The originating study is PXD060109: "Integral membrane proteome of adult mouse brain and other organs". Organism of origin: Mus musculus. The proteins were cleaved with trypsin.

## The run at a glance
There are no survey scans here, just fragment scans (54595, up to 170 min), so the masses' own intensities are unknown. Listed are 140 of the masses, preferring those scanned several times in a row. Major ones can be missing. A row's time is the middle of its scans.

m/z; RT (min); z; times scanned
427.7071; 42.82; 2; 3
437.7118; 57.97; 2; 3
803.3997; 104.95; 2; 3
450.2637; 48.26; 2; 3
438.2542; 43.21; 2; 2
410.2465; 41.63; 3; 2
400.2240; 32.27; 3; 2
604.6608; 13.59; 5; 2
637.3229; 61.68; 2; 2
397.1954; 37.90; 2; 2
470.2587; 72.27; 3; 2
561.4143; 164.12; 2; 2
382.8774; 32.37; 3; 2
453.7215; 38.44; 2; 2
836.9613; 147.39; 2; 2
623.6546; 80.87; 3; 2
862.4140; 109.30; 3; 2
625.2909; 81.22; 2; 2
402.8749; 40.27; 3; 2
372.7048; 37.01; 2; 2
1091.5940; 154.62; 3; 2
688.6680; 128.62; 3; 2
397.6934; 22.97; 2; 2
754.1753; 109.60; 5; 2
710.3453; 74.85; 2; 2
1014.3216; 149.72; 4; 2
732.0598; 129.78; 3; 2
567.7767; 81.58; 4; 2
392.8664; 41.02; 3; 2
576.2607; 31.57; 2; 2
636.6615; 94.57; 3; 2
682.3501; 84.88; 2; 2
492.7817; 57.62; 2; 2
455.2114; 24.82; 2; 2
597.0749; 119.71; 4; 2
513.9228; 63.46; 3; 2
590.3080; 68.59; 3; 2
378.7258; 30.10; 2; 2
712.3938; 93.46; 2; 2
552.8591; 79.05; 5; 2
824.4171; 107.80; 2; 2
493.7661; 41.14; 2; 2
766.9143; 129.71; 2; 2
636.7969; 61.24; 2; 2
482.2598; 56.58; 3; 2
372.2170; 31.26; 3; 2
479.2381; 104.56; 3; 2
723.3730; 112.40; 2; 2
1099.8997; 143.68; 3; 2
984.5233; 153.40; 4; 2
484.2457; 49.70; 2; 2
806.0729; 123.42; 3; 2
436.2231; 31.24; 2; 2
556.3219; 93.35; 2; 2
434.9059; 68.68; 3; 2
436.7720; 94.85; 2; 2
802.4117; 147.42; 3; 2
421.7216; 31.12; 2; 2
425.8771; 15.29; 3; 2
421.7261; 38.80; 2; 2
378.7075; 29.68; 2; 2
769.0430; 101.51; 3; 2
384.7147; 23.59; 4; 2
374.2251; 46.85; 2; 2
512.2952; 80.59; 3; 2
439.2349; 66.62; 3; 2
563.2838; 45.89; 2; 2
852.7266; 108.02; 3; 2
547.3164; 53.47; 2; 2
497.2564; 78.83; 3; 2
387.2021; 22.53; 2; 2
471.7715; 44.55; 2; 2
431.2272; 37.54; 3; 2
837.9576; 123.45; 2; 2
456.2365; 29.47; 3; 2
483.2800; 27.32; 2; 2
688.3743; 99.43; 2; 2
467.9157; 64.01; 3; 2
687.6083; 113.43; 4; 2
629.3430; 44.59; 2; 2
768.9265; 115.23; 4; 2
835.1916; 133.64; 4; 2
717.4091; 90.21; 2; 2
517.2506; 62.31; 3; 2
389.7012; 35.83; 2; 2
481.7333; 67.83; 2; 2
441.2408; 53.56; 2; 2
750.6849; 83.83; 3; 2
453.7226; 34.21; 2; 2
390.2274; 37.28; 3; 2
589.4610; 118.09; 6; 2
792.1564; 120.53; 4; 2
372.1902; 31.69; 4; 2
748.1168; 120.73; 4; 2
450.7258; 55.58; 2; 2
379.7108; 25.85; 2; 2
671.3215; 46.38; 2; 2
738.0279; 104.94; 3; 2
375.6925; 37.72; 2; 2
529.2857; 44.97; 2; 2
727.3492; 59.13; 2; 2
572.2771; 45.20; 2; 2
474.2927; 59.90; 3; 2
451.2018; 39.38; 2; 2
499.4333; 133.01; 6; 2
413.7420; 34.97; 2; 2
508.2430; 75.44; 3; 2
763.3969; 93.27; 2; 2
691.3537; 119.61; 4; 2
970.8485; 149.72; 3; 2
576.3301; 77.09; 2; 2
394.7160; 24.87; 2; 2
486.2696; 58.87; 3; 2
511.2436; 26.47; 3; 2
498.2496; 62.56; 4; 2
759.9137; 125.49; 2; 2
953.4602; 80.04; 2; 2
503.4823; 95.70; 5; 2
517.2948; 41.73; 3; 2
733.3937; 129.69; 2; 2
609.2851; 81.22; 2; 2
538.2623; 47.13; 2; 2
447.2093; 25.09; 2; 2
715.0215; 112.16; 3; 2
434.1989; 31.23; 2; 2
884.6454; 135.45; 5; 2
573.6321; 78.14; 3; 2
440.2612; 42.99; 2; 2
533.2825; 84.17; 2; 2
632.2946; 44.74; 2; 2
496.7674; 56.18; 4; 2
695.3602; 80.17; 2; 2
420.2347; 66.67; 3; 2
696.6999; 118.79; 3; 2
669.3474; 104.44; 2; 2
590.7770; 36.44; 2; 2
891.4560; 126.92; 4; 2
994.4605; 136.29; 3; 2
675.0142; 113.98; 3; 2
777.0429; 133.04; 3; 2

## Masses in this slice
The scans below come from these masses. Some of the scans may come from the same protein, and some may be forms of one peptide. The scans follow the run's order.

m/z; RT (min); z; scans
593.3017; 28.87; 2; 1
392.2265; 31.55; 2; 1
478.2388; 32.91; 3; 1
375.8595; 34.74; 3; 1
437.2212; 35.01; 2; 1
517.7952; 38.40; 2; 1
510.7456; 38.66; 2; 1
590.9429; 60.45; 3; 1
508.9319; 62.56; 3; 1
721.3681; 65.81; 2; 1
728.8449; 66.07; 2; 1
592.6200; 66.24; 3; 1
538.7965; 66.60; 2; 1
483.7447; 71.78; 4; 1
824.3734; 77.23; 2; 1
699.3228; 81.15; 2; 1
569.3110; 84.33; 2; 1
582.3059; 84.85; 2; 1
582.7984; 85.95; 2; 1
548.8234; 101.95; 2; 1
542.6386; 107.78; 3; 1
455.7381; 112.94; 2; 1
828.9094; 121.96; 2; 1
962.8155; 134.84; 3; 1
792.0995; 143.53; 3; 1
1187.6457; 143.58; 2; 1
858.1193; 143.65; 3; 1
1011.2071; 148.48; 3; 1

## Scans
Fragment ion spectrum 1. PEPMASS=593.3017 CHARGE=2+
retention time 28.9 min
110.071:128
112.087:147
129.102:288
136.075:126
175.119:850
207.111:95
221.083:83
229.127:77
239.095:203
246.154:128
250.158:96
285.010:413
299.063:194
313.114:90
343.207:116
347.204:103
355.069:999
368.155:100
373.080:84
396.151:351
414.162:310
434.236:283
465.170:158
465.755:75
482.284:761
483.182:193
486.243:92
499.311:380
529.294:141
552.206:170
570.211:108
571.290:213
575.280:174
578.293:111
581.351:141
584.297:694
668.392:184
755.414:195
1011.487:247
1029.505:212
Likeliest peptide: (-17.03)-QGSGTSSVPARR, probability 0.99
From: Solute carrier organic anion transporter family member 2A1 (Slco2a1, Q9EPT5)
Assignments:
| m/z | ion |
|---|---|
| 175.119 | y1 |
| 482.284 | y4-NH3 |
| 584.297 | precursor-H2O^2+ |
| 499.311 | y4 |
| 396.151 | b5-H2O |
| 414.162 | b5 |
| 1011.487 | b11 |
| 755.414 | y7-NH3 |
| 483.182 | b6-H2O |
| 112.087 | immonium R-NH3 |
| 581.351 | y5-NH3 |
| 343.207 | y6^2+ |
| 570.211 | b7-H2O |
| 313.114 | b4 |
| 465.755 | y9^2+ |

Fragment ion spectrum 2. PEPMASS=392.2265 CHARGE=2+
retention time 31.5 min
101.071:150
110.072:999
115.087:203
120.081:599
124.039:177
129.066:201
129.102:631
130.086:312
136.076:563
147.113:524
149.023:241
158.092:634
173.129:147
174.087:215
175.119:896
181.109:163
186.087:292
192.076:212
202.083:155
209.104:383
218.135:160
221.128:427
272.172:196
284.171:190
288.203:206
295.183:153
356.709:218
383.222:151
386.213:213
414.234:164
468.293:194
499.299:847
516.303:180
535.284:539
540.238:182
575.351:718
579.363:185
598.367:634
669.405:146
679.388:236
Likeliest peptide: NAVINPR, probability 0.99
From: E3 ubiquitin-protein ligase TRIM34A (Trim34a, Q99PP6) (or a close relative)
Assignments:
| m/z | ion |
|---|---|
| 175.119 | y1 |
| 499.299 | y4 |
| 158.092 | a2 |
| 598.367 | y5 |
| 186.087 | b2 |
| 386.213 | y3 |
| 272.172 | y2 |
| 383.222 | precursor-H2O^2+ |
| 669.405 | y6 |

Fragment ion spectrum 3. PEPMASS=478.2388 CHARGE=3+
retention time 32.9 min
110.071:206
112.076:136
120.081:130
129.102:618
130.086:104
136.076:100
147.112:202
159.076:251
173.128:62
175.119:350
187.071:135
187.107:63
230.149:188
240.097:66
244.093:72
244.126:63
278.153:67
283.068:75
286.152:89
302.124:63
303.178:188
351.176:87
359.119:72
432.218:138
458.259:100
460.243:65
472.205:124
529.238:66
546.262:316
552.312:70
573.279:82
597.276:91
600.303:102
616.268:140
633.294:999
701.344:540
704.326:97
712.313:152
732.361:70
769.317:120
Likeliest peptide: TKIDQDVSNEQR, probability 0.99
From: RIKEN cDNA 9930111J21 gene 1 (9930111J21Rik1, Q5SVP0)
Assignments:
| m/z | ion |
|---|---|
| 633.294 | y5 |
| 701.344 | b6 |
| 175.119 | y1 |
| 546.262 | y4 |
| 230.149 | b2 |
| 303.178 | y2 |
| 616.268 | y5-NH3 |
| 432.218 | y3 |
| 472.205 | int(IDQD) |
| 458.259 | b4 |
| 286.152 | y2-NH3 |
| 351.176 | b6^2+ |
| 244.093 | int(DQ) |
| 359.119 | int(DQD) |
| 732.361 | y6 |
| 529.238 | y4-NH3 |
| 187.107 | int(VS) |

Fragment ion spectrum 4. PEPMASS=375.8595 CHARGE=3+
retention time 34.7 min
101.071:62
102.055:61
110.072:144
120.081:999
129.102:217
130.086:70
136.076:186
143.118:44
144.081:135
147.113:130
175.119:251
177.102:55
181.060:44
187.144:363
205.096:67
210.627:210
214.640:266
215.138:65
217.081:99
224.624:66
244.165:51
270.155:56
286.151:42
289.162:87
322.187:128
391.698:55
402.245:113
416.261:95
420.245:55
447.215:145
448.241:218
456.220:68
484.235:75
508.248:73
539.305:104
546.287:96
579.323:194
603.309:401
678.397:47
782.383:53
Likeliest peptide: TLENEHLNR, probability 0.99
From: Vesicle transport through interaction with t-SNAREs homolog 1B (Vti1b, O88384)
Assignments:
| m/z | ion |
|---|---|
| 187.144 | a2 |
| 175.119 | y1 |
| 447.215 | y7-H2O^2+ |
| 110.072 | immonium H |
| 402.245 | y3 |
| 539.305 | y4 |
| 289.162 | y2 |
| 456.220 | y7^2+ |
| 215.138 | b2 |
| 102.055 | immonium E |
| 270.155 | y4^2+ |
| 391.698 | y6^2+ |
| 782.383 | y6 |

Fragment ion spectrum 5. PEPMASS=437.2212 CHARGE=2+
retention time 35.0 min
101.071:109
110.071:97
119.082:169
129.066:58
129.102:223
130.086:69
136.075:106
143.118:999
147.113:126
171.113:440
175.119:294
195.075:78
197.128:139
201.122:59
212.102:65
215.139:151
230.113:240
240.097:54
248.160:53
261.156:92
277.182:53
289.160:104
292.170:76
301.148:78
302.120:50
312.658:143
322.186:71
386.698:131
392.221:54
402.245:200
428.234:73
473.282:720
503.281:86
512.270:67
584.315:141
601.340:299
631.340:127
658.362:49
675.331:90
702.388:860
Likeliest peptide: TPYTYTK, probability 0.99
From: RIKEN cDNA 9930111J21 gene 1 (9930111J21Rik1, Q5SVP0)
Assignments:
| m/z | ion |
|---|---|
| 171.113 | a2 |
| 129.102 | y1-H2O |
| 386.698 | y6^2+ |
| 147.113 | y1 |
| 136.075 | immonium Y |
| 675.331 | y5 |
| 130.086 | y1-NH3 |
| 512.270 | y4 |
| 248.160 | y2 |

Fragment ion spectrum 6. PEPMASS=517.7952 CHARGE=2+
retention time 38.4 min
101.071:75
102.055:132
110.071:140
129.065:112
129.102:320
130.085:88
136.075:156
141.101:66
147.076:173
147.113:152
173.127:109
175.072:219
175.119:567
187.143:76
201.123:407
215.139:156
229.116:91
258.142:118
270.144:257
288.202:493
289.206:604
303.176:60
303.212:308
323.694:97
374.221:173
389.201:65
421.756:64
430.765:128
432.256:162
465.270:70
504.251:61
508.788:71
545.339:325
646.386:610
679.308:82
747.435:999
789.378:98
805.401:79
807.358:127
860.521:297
Likeliest peptide: SSLTTIEKR, probability 0.99
From: Solute carrier organic anion transporter family member 2A1 (Slco2a1, Q9EPT5)
Assignments:
| m/z | ion |
|---|---|
| 747.435 | y6 |
| 646.386 | y5 |
| 175.119 | y1 |
| 201.123 | int(SL) |
| 545.339 | y4 |
| 303.212 | y2 |
| 860.521 | y7 |
| 270.144 | b3-H2O |
| 175.072 | b2 |
| 147.076 | a2 |
| 374.221 | y6^2+ |
| 432.256 | y3 |
| 215.139 | int(LT) |
| 102.055 | immonium E |
| 430.765 | y7^2+ |
| 173.127 | int(SL-CO) |
| 323.694 | y5^2+ |
| 187.143 | int(LT-CO) |
| 508.788 | precursor-H2O^2+ |
| 465.270 | y8-H2O^2+ |
| 389.201 | b4 |
| 421.756 | y7-H2O^2+ |

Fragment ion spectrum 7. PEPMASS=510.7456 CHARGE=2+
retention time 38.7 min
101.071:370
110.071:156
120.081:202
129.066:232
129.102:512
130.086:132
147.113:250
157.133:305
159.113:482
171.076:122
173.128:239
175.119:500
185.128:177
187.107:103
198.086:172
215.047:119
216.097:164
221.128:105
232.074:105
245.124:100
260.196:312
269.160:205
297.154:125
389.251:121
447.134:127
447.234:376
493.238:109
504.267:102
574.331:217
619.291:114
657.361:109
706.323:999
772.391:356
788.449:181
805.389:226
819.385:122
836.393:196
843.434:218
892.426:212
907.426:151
Likeliest peptide: GASVSDEDLK, probability 0.99
From: MICOS complex subunit Mic19 (Chchd3, Q9CRB9)
Assignments:
| m/z | ion |
|---|---|
| 706.323 | y6 |
| 129.102 | y1-H2O |
| 101.071 | a2 |
| 260.196 | y2 |
| 147.113 | y1 |
| 129.066 | b2 |
| 805.389 | y7 |
| 892.426 | y8 |
| 198.086 | b3-H2O |
| 216.097 | b3 |
| 130.086 | y1-NH3 |
| 447.134 | int(SDED) |
| 297.154 | b4-H2O |
| 619.291 | y5 |
| 504.267 | y4 |

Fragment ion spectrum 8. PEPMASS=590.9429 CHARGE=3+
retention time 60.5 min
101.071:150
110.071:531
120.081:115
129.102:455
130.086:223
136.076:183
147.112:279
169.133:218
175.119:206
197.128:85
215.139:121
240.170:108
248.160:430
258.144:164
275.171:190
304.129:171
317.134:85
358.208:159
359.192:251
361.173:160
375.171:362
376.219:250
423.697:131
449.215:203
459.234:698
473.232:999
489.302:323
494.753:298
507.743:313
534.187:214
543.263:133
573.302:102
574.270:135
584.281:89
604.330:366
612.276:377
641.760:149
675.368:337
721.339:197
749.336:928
Likeliest peptide: RYEYHPVC(+47.98)ADLQTK, probability 0.90
From: MICOS complex subunit Mic19 (Chchd3, Q9CRB9)
Assignments:
| m/z | ion |
|---|---|
| 473.232 | b7^2+ |
| 749.336 | b5 |
| 110.071 | immonium H |
| 129.102 | y1-H2O |
| 248.160 | y2 |
| 612.276 | b4 |
| 604.330 | y5 |
| 375.171 | b5^2+ |
| 675.368 | y6 |
| 489.302 | y4 |
| 147.112 | y1 |
| 359.192 | y3-NH3 |
| 376.219 | y3 |
| 130.086 | y1-NH3 |
| 169.133 | int(PV-CO) |
| 534.187 | int(PVC(+47.98)AD) |
| 449.215 | b3 |
| 721.339 | a5 |
| 136.076 | immonium Y |
| 358.208 | y3-H2O |
| 101.071 | immonium Q |
| 641.760 | b10^2+ |
| 423.697 | b6^2+ |
| 584.281 | a4 |
| 197.128 | int(PV) |

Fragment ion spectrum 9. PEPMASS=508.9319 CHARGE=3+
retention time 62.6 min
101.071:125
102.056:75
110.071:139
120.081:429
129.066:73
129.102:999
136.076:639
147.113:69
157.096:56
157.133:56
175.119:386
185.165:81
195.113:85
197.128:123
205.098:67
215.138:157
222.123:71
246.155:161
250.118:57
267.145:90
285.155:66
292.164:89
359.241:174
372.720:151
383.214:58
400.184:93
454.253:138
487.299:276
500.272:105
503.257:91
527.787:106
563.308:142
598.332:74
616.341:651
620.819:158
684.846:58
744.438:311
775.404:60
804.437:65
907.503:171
Likeliest peptide: (+27.99)-KQDAFYKEQLAR, probability 0.85; or K(+27.99)QDAFYKEQLAR, probability 0.05
These differ only in where the modification sits.
From: MICOS complex subunit Mic19 (Chchd3, Q9CRB9)
Assignments for the leading candidate:
| m/z | ion |
|---|---|
| 129.102 | a1 |
| 616.341 | y5 |
| 136.076 | immonium Y |
| 120.081 | immonium F |
| 175.119 | y1 |
| 744.438 | y6 |
| 487.299 | y4 |
| 359.241 | y3 |
| 907.503 | y7 |
| 246.155 | y2 |
| 620.819 | y10^2+ |
| 372.720 | y6^2+ |
| 563.308 | y9^2+ |
| 454.253 | y7^2+ |
| 101.071 | immonium Q |
| 527.787 | y8^2+ |
| 400.184 | b3 |
| 503.257 | precursor-NH3^3+ |
| 267.145 | b2-H2O |
| 292.164 | int(YK) |
| 102.056 | immonium E |
| 598.332 | y5-H2O |
| 285.155 | b2 |
| 684.846 | y11^2+ |
| 157.096 | b1 |

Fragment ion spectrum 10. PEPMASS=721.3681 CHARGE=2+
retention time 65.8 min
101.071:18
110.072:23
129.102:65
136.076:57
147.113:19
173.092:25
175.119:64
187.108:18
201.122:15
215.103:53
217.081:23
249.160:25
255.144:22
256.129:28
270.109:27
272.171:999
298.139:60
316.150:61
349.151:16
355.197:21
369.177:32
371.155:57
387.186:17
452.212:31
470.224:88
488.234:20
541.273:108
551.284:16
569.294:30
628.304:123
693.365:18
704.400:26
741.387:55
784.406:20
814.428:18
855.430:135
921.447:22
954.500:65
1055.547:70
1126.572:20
Likeliest peptide: VDTATVNLSPGDPR, probability 0.99
From: Solute carrier organic anion transporter family member 2A1 (Slco2a1, Q9EPT5)
Assignments:
| m/z | ion |
|---|---|
| 272.171 | y2 |
| 855.430 | y8 |
| 628.304 | y6 |
| 541.273 | y5 |
| 470.224 | b5-H2O |
| 954.500 | y9 |
| 175.119 | y1 |
| 316.150 | b3 |
| 298.139 | b3-H2O |
| 741.387 | y7 |
| 215.103 | b2 |
| 369.177 | b4-H2O |
| 569.294 | b6-H2O |
| 270.109 | int(PGD) |
| 173.092 | int(TA) |
| 217.081 | int(DT) |
| 255.144 | y2-NH3 |
| 355.197 | int(LSPG) |
| 488.234 | b5 |
| 187.108 | a2 |
| 814.428 | b8 |
| 387.186 | b4 |
| 201.122 | int(TV) |

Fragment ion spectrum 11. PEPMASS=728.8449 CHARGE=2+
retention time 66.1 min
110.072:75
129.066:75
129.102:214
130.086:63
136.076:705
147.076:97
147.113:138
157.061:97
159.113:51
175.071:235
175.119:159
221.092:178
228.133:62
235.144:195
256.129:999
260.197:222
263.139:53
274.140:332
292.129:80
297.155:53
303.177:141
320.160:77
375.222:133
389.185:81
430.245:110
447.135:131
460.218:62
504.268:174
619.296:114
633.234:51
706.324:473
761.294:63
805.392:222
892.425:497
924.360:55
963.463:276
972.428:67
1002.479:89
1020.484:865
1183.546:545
Relative to scan 7, the neutral mass is about 436.20 Da heavier. Shared peaks include scan 7's y1, y2, y4, y5, y6, y7 and y8.
Likeliest peptide: SSVYGASVSDEDLK, probability 0.99
From: MICOS complex subunit Mic19 (Chchd3, Q9CRB9)
Assignments:
| m/z | ion |
|---|---|
| 256.129 | b3-H2O |
| 1020.484 | y10 |
| 136.076 | immonium Y |
| 1183.546 | y11 |
| 892.425 | y8 |
| 706.324 | y6 |
| 274.140 | b3 |
| 963.463 | y9 |
| 175.071 | b2 |
| 260.197 | y2 |
| 805.392 | y7 |
| 129.102 | y1-H2O |
| 235.144 | int(VY-CO) |
| 221.092 | int(YG) |
| 504.268 | y4 |
| 147.113 | y1 |
| 375.222 | y3 |
| 447.135 | int(SDED) |
| 619.296 | y5 |
| 157.061 | b2-H2O |
| 147.076 | a2 |
| 1002.479 | y10-H2O |
| 292.129 | int(YGA) |
| 320.160 | int(VYG) |
| 129.066 | int(GA) |
| 130.086 | y1-NH3 |
| 263.139 | int(VY) |

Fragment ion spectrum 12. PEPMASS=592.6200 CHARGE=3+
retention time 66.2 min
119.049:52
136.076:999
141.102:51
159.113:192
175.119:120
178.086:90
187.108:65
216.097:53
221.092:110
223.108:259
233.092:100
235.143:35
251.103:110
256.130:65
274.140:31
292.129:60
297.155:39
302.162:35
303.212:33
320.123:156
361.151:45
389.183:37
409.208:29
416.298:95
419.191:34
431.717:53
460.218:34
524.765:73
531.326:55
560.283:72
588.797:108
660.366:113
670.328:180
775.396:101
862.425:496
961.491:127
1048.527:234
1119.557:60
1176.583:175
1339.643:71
Likeliest peptide: YSSVYGASVSDEDLKR, probability 0.99
From: MICOS complex subunit Mic19 (Chchd3, Q9CRB9)
Assignments:
| m/z | ion |
|---|---|
| 136.076 | immonium Y |
| 862.425 | y7 |
| 223.108 | a2 |
| 1048.527 | y9 |
| 159.113 | int(SV-CO) |
| 670.328 | y12^2+ |
| 1176.583 | y11 |
| 320.123 | b3-H2O |
| 961.491 | y8 |
| 175.119 | y1 |
| 660.366 | y5 |
| 221.092 | int(YG) |
| 251.103 | b2 |
| 588.797 | y11^2+ |
| 775.396 | y6 |
| 233.092 | b2-H2O |
| 416.298 | y3 |
| 524.765 | y9^2+ |
| 560.283 | y10^2+ |
| 1339.643 | y12 |
| 187.108 | int(SV) |
| 256.130 | int(SSV-H2O) |
| 1119.557 | y10 |
| 292.129 | int(YGA) |
| 531.326 | y4 |
| 216.097 | int(GAS) |
| 431.717 | y7^2+ |
| 419.191 | b4-H2O |
| 303.212 | y2 |
| 274.140 | int(SSV) |

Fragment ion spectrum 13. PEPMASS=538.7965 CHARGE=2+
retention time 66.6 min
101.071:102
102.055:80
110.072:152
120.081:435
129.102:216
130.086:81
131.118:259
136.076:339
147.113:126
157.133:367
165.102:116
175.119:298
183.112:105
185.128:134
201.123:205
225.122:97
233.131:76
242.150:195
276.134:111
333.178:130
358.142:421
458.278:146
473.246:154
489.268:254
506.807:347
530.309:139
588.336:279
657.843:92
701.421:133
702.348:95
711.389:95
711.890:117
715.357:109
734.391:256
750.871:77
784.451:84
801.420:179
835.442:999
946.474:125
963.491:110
Likeliest peptide: IQTGFNQLR, probability 0.99
From: E3 ubiquitin-protein ligase TRIM34A (Trim34a, Q99PP6) (or a close relative)
Assignments:
| m/z | ion |
|---|---|
| 835.442 | y7 |
| 120.081 | immonium F |
| 175.119 | y1 |
| 734.391 | y6 |
| 242.150 | b2 |
| 473.246 | y8-H2O^2+ |
| 530.309 | y4 |
| 946.474 | y8-NH3 |
| 963.491 | y8 |
| 101.071 | immonium Q |
| 225.122 | b2-NH3 |

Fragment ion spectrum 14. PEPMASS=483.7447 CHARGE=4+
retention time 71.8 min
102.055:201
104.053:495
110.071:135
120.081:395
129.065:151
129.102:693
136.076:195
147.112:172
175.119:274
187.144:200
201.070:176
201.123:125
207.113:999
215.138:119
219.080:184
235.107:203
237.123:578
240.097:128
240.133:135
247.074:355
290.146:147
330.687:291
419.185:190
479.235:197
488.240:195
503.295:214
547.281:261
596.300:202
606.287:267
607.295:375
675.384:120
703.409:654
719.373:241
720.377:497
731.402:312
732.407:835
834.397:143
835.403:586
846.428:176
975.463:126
Likeliest peptide: EQEKVETLEADIKEDR, probability 0.90
From: E3 ubiquitin-protein ligase TRIM34A (Trim34a, Q99PP6) (or a close relative)
Assignments:
| m/z | ion |
|---|---|
| 330.687 | y5^2+ |
| 175.119 | y1 |
| 547.281 | y4 |
| 596.300 | b5-H2O |
| 102.055 | a1 |
| 479.235 | precursor-H2O^4+ |
| 488.240 | y8^2+ |
| 419.185 | y3 |
| 846.428 | y7 |
| 290.146 | y2 |
| 240.097 | b2-H2O |
| 975.463 | y8 |

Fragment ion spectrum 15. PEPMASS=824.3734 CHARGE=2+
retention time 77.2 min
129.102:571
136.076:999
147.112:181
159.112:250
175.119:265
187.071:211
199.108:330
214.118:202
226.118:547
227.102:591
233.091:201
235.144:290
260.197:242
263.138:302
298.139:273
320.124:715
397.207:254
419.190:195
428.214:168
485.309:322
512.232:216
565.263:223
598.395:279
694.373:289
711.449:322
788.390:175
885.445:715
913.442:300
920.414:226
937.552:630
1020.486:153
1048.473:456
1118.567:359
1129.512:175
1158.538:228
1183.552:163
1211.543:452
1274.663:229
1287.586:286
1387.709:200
Likeliest peptide: YSSVYGASVS(+27.99)DEDLK, probability 0.20; or YSSVYGAS(+27.99)VSDEDLK, probability 0.20; or something else, probability 0.60
These differ only in where the modification sits.
From: MICOS complex subunit Mic19 (Chchd3, Q9CRB9), if the peptide is right
Assignments for the leading candidate:
| m/z | ion |
|---|---|
| 136.076 | immonium Y |
| 320.124 | b3-H2O |
| 129.102 | y1-H2O |
| 1048.473 | y10 |
| 1211.543 | y11 |
| 260.197 | y2 |
| 920.414 | y8 |
| 233.091 | b2-H2O |
| 419.190 | b4-H2O |
| 147.112 | y1 |

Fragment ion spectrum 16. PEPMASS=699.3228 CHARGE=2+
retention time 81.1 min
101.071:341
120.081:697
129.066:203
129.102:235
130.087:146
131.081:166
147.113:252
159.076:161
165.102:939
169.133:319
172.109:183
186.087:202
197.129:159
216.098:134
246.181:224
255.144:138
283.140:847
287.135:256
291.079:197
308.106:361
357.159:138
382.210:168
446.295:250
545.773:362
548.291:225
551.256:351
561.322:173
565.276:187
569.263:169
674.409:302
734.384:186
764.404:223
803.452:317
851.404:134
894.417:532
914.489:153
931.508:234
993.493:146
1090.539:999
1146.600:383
Likeliest peptide: FC(+57.02)PVC(+57.02)SVC(+57.02)QLK, probability 0.99
From: Placenta-specific gene 8 protein (Plac8, Q9JI48)
Assignments:
| m/z | ion |
|---|---|
| 1090.539 | y9 |
| 120.081 | immonium F |
| 894.417 | y7 |
| 545.773 | y9^2+ |
| 308.106 | b2 |
| 101.071 | immonium Q |
| 147.113 | y1 |
| 129.102 | y1-H2O |
| 548.291 | y4 |
| 734.384 | y6 |
| 130.087 | y1-NH3 |
| 993.493 | y8 |
| 357.159 | int(C(+57.02)PV) |

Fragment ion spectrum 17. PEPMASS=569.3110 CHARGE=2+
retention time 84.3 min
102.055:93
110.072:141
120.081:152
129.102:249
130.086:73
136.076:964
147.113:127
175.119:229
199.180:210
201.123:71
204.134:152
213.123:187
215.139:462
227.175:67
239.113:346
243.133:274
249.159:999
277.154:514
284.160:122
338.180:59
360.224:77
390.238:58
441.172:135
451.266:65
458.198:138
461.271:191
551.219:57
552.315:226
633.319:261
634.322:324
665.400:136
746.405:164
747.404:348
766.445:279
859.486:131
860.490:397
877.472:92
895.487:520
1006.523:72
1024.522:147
Likeliest peptide: LEETLTLYR, probability 0.99
From: RIKEN cDNA 9930111J21 gene 1 (9930111J21Rik1, Q5SVP0)
Assignments:
| m/z | ion |
|---|---|
| 136.076 | immonium Y |
| 895.487 | y7 |
| 215.139 | a2 |
| 766.445 | y6 |
| 243.133 | b2 |
| 175.119 | y1 |
| 552.315 | y4 |
| 1024.522 | y8 |
| 665.400 | y5 |
| 102.055 | immonium E |
| 877.472 | y7-H2O |
| 1006.523 | y8-H2O |
| 451.266 | y3 |
| 338.180 | y2 |

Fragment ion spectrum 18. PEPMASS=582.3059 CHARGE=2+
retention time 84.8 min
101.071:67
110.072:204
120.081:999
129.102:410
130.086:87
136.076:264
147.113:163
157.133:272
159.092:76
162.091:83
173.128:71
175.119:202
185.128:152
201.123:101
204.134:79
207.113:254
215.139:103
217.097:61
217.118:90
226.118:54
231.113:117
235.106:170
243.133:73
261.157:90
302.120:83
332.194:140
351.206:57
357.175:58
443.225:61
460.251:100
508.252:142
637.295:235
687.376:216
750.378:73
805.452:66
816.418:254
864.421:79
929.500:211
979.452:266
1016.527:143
Likeliest peptide: FSLENLQANK, probability 0.99
From: E3 ubiquitin-protein ligase TRIM34A (Trim34a, Q99PP6) (or a close relative)
Assignments:
| m/z | ion |
|---|---|
| 120.081 | immonium F |
| 129.102 | y1-H2O |
| 207.113 | a2 |
| 816.418 | y7 |
| 687.376 | y6 |
| 929.500 | y8 |
| 235.106 | b2 |
| 147.113 | y1 |
| 1016.527 | y9 |
| 332.194 | y3 |
| 215.139 | int(LE-CO) |
| 201.123 | int(SL) |
| 460.251 | y4 |
| 261.157 | y2 |
| 130.086 | y1-NH3 |
| 243.133 | int(LE) |
| 173.128 | int(SL-CO) |
| 101.071 | immonium Q |
| 217.097 | b2-H2O |
| 443.225 | y4-NH3 |
| 357.175 | int(LEN) |

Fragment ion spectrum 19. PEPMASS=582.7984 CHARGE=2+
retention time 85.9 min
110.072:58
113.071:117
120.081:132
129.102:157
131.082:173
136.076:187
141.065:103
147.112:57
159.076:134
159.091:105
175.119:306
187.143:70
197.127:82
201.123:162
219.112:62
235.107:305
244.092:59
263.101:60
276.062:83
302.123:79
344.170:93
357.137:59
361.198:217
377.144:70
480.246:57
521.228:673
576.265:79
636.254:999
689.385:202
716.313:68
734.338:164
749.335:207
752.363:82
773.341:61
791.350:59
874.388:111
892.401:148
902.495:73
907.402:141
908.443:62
Likeliest peptide: DFNVSVNEIK, probability 0.90
From: RIKEN cDNA 9930111J21 gene 1 (9930111J21Rik1, Q5SVP0)
Assignments:
| m/z | ion |
|---|---|
| 235.107 | a2 |
| 689.385 | y6 |
| 129.102 | y1-H2O |
| 120.081 | immonium F |
| 902.495 | y8 |
| 377.144 | b3 |
| 263.101 | b2 |
| 147.112 | y1 |

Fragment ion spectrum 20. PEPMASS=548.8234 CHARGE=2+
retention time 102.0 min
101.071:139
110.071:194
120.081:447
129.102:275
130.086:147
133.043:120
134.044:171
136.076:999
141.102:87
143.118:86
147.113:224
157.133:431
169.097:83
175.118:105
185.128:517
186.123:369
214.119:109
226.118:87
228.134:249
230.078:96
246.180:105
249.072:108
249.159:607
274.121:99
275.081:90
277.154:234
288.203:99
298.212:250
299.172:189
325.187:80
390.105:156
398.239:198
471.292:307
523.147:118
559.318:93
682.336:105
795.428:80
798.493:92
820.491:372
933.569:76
Likeliest peptide: YLGLQVIYK, probability 0.90
From: Solute carrier organic anion transporter family member 2A1 (Slco2a1, Q9EPT5)
Assignments:
| m/z | ion |
|---|---|
| 136.076 | immonium Y |
| 249.159 | a2 |
| 820.491 | y7 |
| 129.102 | y1-H2O |
| 277.154 | b2 |
| 147.113 | y1 |
| 398.239 | int(GLQV) |
| 299.172 | int(GLQ) |
| 130.086 | y1-NH3 |
| 101.071 | immonium Q |
| 933.569 | y8 |

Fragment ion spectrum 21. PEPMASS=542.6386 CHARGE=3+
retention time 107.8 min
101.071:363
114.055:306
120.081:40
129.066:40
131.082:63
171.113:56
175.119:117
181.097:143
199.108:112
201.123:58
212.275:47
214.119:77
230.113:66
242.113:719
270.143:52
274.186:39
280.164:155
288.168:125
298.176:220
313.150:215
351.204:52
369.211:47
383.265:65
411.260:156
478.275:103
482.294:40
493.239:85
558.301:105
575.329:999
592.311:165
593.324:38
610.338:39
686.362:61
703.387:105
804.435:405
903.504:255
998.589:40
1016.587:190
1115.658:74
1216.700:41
Likeliest peptide: (+42.01)-AQAPTVIVTQPGFVR, probability 0.99
From: Placenta-specific gene 8 protein (Plac8, Q9JI48)
Assignments:
| m/z | ion |
|---|---|
| 575.329 | y5 |
| 242.113 | b2 |
| 804.435 | y7 |
| 101.071 | immonium Q |
| 114.055 | b1 |
| 903.504 | y8 |
| 298.176 | int(PTV) |
| 313.150 | b3 |
| 1016.587 | y9 |
| 592.311 | b6-H2O |
| 411.260 | int(PTVI) |
| 280.164 | int(PTV-H2O) |
| 181.097 | int(PT-H2O) |
| 288.168 | y5^2+ |
| 175.119 | y1 |
| 199.108 | int(PT) |
| 558.301 | y5-NH3 |
| 703.387 | y6 |
| 478.275 | y4 |
| 493.239 | b5-H2O |
| 214.119 | a2 |
| 1115.658 | y10 |
| 230.113 | int(TQ) |
| 686.362 | y6-NH3 |
| 201.123 | int(TV) |
| 171.113 | int(PT-CO) |
| 270.143 | int(APT) |
| 369.211 | int(APTV) |
| 1216.700 | y11 |
| 120.081 | immonium F |
| 274.186 | y2 |

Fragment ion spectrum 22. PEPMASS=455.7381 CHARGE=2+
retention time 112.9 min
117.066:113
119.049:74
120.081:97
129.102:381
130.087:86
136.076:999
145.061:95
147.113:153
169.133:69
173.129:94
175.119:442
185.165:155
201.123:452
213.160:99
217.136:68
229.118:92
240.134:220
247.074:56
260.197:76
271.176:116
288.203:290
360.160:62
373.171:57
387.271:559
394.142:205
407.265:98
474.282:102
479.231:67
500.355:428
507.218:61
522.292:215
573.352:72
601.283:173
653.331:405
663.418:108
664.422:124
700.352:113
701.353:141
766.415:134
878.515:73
Likeliest peptide: GSLMDFIK, probability 0.99
From: Solute carrier organic anion transporter family member 2A1 (Slco2a1, Q9EPT5)
Assignments:
| m/z | ion |
|---|---|
| 653.331 | y5 |
| 129.102 | y1-H2O |
| 240.134 | b3-H2O |
| 522.292 | y4 |
| 394.142 | int(MDF) |
| 147.113 | y1 |
| 766.415 | y6 |
| 117.066 | a2 |
| 407.265 | y3 |
| 120.081 | immonium F |
| 145.061 | b2 |
| 130.087 | y1-NH3 |
| 260.197 | y2 |
| 360.160 | int(LMD) |
Apparently also in the isolation window: DLEKDVYLVIR (3+, m/z 454.93): y1 175.119, b2 229.118, y2 288.203, y3 387.271, y4 500.355, b5 601.283, y5 663.418, b6 700.352

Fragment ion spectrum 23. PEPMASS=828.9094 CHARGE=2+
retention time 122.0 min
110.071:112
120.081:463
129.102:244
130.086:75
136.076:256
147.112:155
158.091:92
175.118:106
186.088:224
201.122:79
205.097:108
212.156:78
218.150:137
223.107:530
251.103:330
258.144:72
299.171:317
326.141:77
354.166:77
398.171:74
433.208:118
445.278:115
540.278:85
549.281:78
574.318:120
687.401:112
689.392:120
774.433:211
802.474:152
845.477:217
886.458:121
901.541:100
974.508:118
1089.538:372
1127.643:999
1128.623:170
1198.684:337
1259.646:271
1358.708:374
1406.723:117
Likeliest peptide: SYFGLDEASLENIAK, probability 0.99
From: RIKEN cDNA 9930111J21 gene 1 (9930111J21Rik1, Q5SVP0)
Assignments:
| m/z | ion |
|---|---|
| 223.107 | a2 |
| 120.081 | immonium F |
| 1089.538 | y10 |
| 251.103 | b2 |
| 299.171 | int(NIA) |
| 1259.646 | y12 |
| 136.076 | immonium Y |
| 129.102 | y1-H2O |
| 845.477 | y8 |
| 774.433 | y7 |
| 147.112 | y1 |
| 218.150 | y2 |
| 574.318 | y5 |
| 433.208 | int(FGLD) |
| 974.508 | y9 |
| 1406.723 | y13 |
| 445.278 | y4 |
| 687.401 | y6 |
| 205.097 | int(FG) |
| 201.122 | y2-NH3 |
| 130.086 | y1-NH3 |
| 398.171 | b3 |

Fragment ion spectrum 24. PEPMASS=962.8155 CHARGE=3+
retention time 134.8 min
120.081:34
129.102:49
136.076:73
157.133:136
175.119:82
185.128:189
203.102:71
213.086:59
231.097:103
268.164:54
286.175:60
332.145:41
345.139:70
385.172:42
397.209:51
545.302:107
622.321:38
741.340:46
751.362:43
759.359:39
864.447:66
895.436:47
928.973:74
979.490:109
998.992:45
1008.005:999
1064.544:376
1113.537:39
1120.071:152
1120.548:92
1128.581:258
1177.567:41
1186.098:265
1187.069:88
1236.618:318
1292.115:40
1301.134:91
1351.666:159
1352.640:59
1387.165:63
Likeliest peptide: IATETDQIGTEIIEELGEQRDQLER, probability 0.99
From: Vesicle transport through interaction with t-SNAREs homolog 1B (Vti1b, O88384)
Assignments:
| m/z | ion |
|---|---|
| 1008.005 | y17^2+ |
| 1064.544 | y18^2+ |
| 1236.618 | y21^2+ |
| 1186.098 | y20^2+ |
| 1128.581 | y19^2+ |
| 185.128 | b2 |
| 1351.666 | y23^2+ |
| 1120.071 | y19-NH3^2+ |
| 157.133 | a2 |
| 979.490 | y16^2+ |
| 545.302 | y4 |
| 231.097 | int(TE) |
| 1301.134 | y22^2+ |
| 175.119 | y1 |
| 928.973 | y15^2+ |
| 203.102 | int(TE-CO) |
| 345.139 | int(TDQ) |
| 864.447 | y14^2+ |
| 1387.165 | y24^2+ |
| 286.175 | b3 |
| 213.086 | int(TE-H2O) |
| 268.164 | b3-H2O |
| 397.209 | b4-H2O |
| 741.340 | b7-H2O |
| 998.992 | y17-H2O^2+ |
| 751.362 | y12^2+ |
| 332.145 | int(TET) |
| 1177.567 | y20-NH3^2+ |
| 1292.115 | y22-H2O^2+ |
| 759.359 | b7 |
| 1113.537 | y9-NH3 |
| 622.321 | y10^2+ |

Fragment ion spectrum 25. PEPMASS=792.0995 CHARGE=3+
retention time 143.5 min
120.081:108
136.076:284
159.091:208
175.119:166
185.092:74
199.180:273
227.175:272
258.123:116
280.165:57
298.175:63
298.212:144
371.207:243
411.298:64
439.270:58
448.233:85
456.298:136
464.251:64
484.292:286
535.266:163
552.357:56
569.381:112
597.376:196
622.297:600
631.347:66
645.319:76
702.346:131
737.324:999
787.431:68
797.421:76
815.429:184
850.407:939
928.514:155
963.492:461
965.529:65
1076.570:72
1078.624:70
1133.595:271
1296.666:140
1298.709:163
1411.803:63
Likeliest peptide: LLAWLPSPSLYGLLIDSSC(+57.02)IR, probability 0.99
From: Solute carrier organic anion transporter family member 2A1 (Slco2a1, Q9EPT5)
Assignments:
| m/z | ion |
|---|---|
| 737.324 | y6 |
| 850.407 | y7 |
| 622.297 | y5 |
| 963.492 | y8 |
| 484.292 | b4 |
| 136.076 | immonium Y |
| 199.180 | a2 |
| 227.175 | b2 |
| 1133.595 | y10 |
| 371.207 | int(LAW) |
| 159.091 | immonium W |
| 597.376 | b5 |
| 175.119 | y1 |
| 535.266 | y4 |
| 1298.709 | b12 |
| 298.212 | b3 |
| 1296.666 | y11 |
| 456.298 | a4 |
| 258.123 | int(AW) |
| 569.381 | a5 |
| 448.233 | y3 |
| 645.319 | int(PSPSLY) |
| 797.421 | y14^2+ |
| 185.092 | int(PS) |
| 1076.570 | y9 |
| 1078.624 | b10 |
| 631.347 | int(PSLYGL) |
| 1411.803 | b13 |
| 298.175 | int(LPS) |
| 280.165 | int(LPS-H2O) |

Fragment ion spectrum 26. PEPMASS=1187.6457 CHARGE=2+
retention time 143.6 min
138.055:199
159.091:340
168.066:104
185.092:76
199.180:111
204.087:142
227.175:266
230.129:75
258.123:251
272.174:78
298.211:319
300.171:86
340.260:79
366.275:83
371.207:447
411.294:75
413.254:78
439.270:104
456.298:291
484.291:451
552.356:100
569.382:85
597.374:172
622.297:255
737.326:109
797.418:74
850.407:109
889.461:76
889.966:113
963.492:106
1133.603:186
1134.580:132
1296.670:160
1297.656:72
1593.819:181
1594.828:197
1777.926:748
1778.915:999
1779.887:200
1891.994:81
Same neutral mass as scan 25, at another charge and at about the same time. Recurring here: that scan's b5, y5, y6, y7, y8, y10, y11 and y14^2+.
Likeliest peptide: LLAWLPSPSLYGLLIDSSC(+57.02)IR, probability 0.99
From: Solute carrier organic anion transporter family member 2A1 (Slco2a1, Q9EPT5)
Assignments:
| m/z | ion |
|---|---|
| 1778.915 | y16 iso1 |
| 1777.926 | y16 |
| 484.291 | b4 |
| 371.207 | int(LAW) |
| 159.091 | immonium W |
| 298.211 | b3 |
| 456.298 | a4 |
| 227.175 | b2 |
| 622.297 | y5 |
| 258.123 | int(AW) |
| 1594.828 | y14 iso1 |
| 1133.603 | y10 |
| 1593.819 | y14 |
| 597.374 | b5 |
| 1296.670 | y11 |
| 889.966 | y16^2+ iso1 |
| 199.180 | a2 |
| 737.326 | y6 |
| 850.407 | y7 |
| 963.492 | y8 |
| 300.171 | int(WL) |
| 569.382 | a5 |
| 340.260 | int(LLI) |
| 272.174 | int(WL-CO) |
| 185.092 | int(PS) |
| 889.461 | y16^2+ |
| 230.129 | int(AW-CO) |
| 797.418 | y14^2+ |

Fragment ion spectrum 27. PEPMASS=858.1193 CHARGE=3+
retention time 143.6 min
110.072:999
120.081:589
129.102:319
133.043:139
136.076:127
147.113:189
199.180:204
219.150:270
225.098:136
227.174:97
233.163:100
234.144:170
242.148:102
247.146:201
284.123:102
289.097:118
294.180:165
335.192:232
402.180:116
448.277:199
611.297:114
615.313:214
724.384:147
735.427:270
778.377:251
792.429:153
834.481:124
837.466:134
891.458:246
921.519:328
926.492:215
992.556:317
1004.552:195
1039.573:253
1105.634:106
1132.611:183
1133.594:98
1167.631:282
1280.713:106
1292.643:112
Likeliest peptide: VFVLC(+57.02)HGLLQLC(+57.02)QLLYSAYFK, probability 0.99
From: Solute carrier organic anion transporter family member 2A1 (Slco2a1, Q9EPT5)
Assignments:
| m/z | ion |
|---|---|
| 110.072 | immonium H |
| 120.081 | immonium F |
| 129.102 | y1-H2O |
| 1167.631 | b10 |
| 219.150 | a2 |
| 1039.573 | b9 |
| 778.377 | y6 |
| 891.458 | y7 |
| 926.492 | b8 |
| 615.313 | y5 |
| 247.146 | b2 |
| 1004.552 | y8 |
| 147.113 | y1 |
| 1132.611 | y9 |
| 294.180 | y2 |
| 133.043 | immonium C(cam) |
| 136.076 | immonium Y |
| 289.097 | int(C(+57.02)Q) |
| 402.180 | int(QLC(+57.02)) |
| 1292.643 | y10 |
| 1280.713 | b11 |
| 242.148 | int(LQ) |
Apparently also in the isolation window: LLSHC(+57.02)LLVTLASHHPADFTPAVHASLDKFLASVSTVLTSK (5+, m/z 857.66): b2 227.174, y2 234.144, y3 335.192, y4 448.277, b5 611.297, b6 724.384, y7 735.427, b7 837.466, y9 921.519, y10 992.556

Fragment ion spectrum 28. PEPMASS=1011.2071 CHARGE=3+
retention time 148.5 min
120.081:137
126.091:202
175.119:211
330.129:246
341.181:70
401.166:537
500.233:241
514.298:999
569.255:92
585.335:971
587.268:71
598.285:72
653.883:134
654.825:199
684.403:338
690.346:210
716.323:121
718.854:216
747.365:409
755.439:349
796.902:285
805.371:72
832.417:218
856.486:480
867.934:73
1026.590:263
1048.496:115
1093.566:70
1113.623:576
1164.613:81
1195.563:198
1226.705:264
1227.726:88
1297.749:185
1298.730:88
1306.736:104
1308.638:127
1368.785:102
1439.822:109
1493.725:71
Likeliest peptide: not identified

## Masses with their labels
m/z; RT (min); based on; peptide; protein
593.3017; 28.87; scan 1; (-17.03)-QGSGTSSVPARR; Slco2a1
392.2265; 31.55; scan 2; NAVINPR; Trim34a (or a close relative)
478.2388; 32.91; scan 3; TKIDQDVSNEQR; RIKEN cDNA 9930111J21 gene 1 (Q5SVP0)
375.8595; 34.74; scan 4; TLENEHLNR; Vti1b
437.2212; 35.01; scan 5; TPYTYTK; RIKEN cDNA 9930111J21 gene 1 (Q5SVP0)
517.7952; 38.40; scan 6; SSLTTIEKR; Slco2a1
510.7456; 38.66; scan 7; GASVSDEDLK; Chchd3
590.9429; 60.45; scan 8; RYEYHPVC(+47.98)ADLQTK; Chchd3
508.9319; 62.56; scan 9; (+27.99)-KQDAFYKEQLAR (site uncertain); Chchd3
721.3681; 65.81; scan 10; VDTATVNLSPGDPR; Slco2a1
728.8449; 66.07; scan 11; SSVYGASVSDEDLK; Chchd3
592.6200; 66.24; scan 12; YSSVYGASVSDEDLKR; Chchd3
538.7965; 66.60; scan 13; IQTGFNQLR; Trim34a (or a close relative)
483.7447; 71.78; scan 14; EQEKVETLEADIKEDR; Trim34a (or a close relative)
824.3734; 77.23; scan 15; YSSVYGASVS(+27.99)DEDLK (only a guess); Chchd3, if the peptide is right
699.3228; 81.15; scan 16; FC(+57.02)PVC(+57.02)SVC(+57.02)QLK; Plac8
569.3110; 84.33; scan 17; LEETLTLYR; RIKEN cDNA 9930111J21 gene 1 (Q5SVP0)
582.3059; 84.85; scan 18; FSLENLQANK; Trim34a (or a close relative)
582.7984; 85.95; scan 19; DFNVSVNEIK; RIKEN cDNA 9930111J21 gene 1 (Q5SVP0)
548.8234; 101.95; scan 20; YLGLQVIYK; Slco2a1
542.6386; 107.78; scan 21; (+42.01)-AQAPTVIVTQPGFVR; Plac8
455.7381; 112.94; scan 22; GSLMDFIK; Slco2a1
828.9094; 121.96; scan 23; SYFGLDEASLENIAK; RIKEN cDNA 9930111J21 gene 1 (Q5SVP0)
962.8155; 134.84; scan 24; IATETDQIGTEIIEELGEQRDQLER; Vti1b
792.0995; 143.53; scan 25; LLAWLPSPSLYGLLIDSSC(+57.02)IR; Slco2a1
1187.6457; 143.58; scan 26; LLAWLPSPSLYGLLIDSSC(+57.02)IR; Slco2a1
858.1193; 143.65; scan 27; VFVLC(+57.02)HGLLQLC(+57.02)QLLYSAYFK; Slco2a1
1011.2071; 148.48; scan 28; unknown; -

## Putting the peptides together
- Scans 1, 6, 10, 20, 22, 25, 26 and 27: 7 peptides of Solute carrier organic anion transporter family member 2A1 (Slco2a1, Q9EPT5). These scans cover residues 11-22, 33-62, 239-252, 305-312, 561-581 and 605-613 of its 643 residues.
- Scans 2, 13, 14 and 18: 4 peptides of E3 ubiquitin-protein ligase TRIM34A (Trim34a, Q99PP6). These scans cover residues 44-50, 62-71, 153-168 and 182-190 of its 485 residues. Each could also come from a close relative.
- Scans 3, 5, 17, 19 and 23: 5 peptides of RIKEN cDNA 9930111J21 gene 1 (9930111J21Rik1, Q5SVP0). These scans cover residues 114-120, 595-606 and 720-753 of its 844 residues.
- Scans 4 and 24: 2 peptides of Vesicle transport through interaction with t-SNAREs homolog 1B (Vti1b, O88384). These scans cover residues 116-124 and 152-176 of its 232 residues.
- Scans 7, 8, 9, 11 and 12: 5 peptides of MICOS complex subunit Mic19 (Chchd3, Q9CRB9). These scans cover residues 49-64, 136-147 and 176-189 of its 227 residues. Scan 15 may belong here too.
- Scans 16 and 21: 2 peptides of Placenta-specific gene 8 protein (Plac8, Q9JI48). These scans cover residues 2-16 and 90-100 of its 112 residues.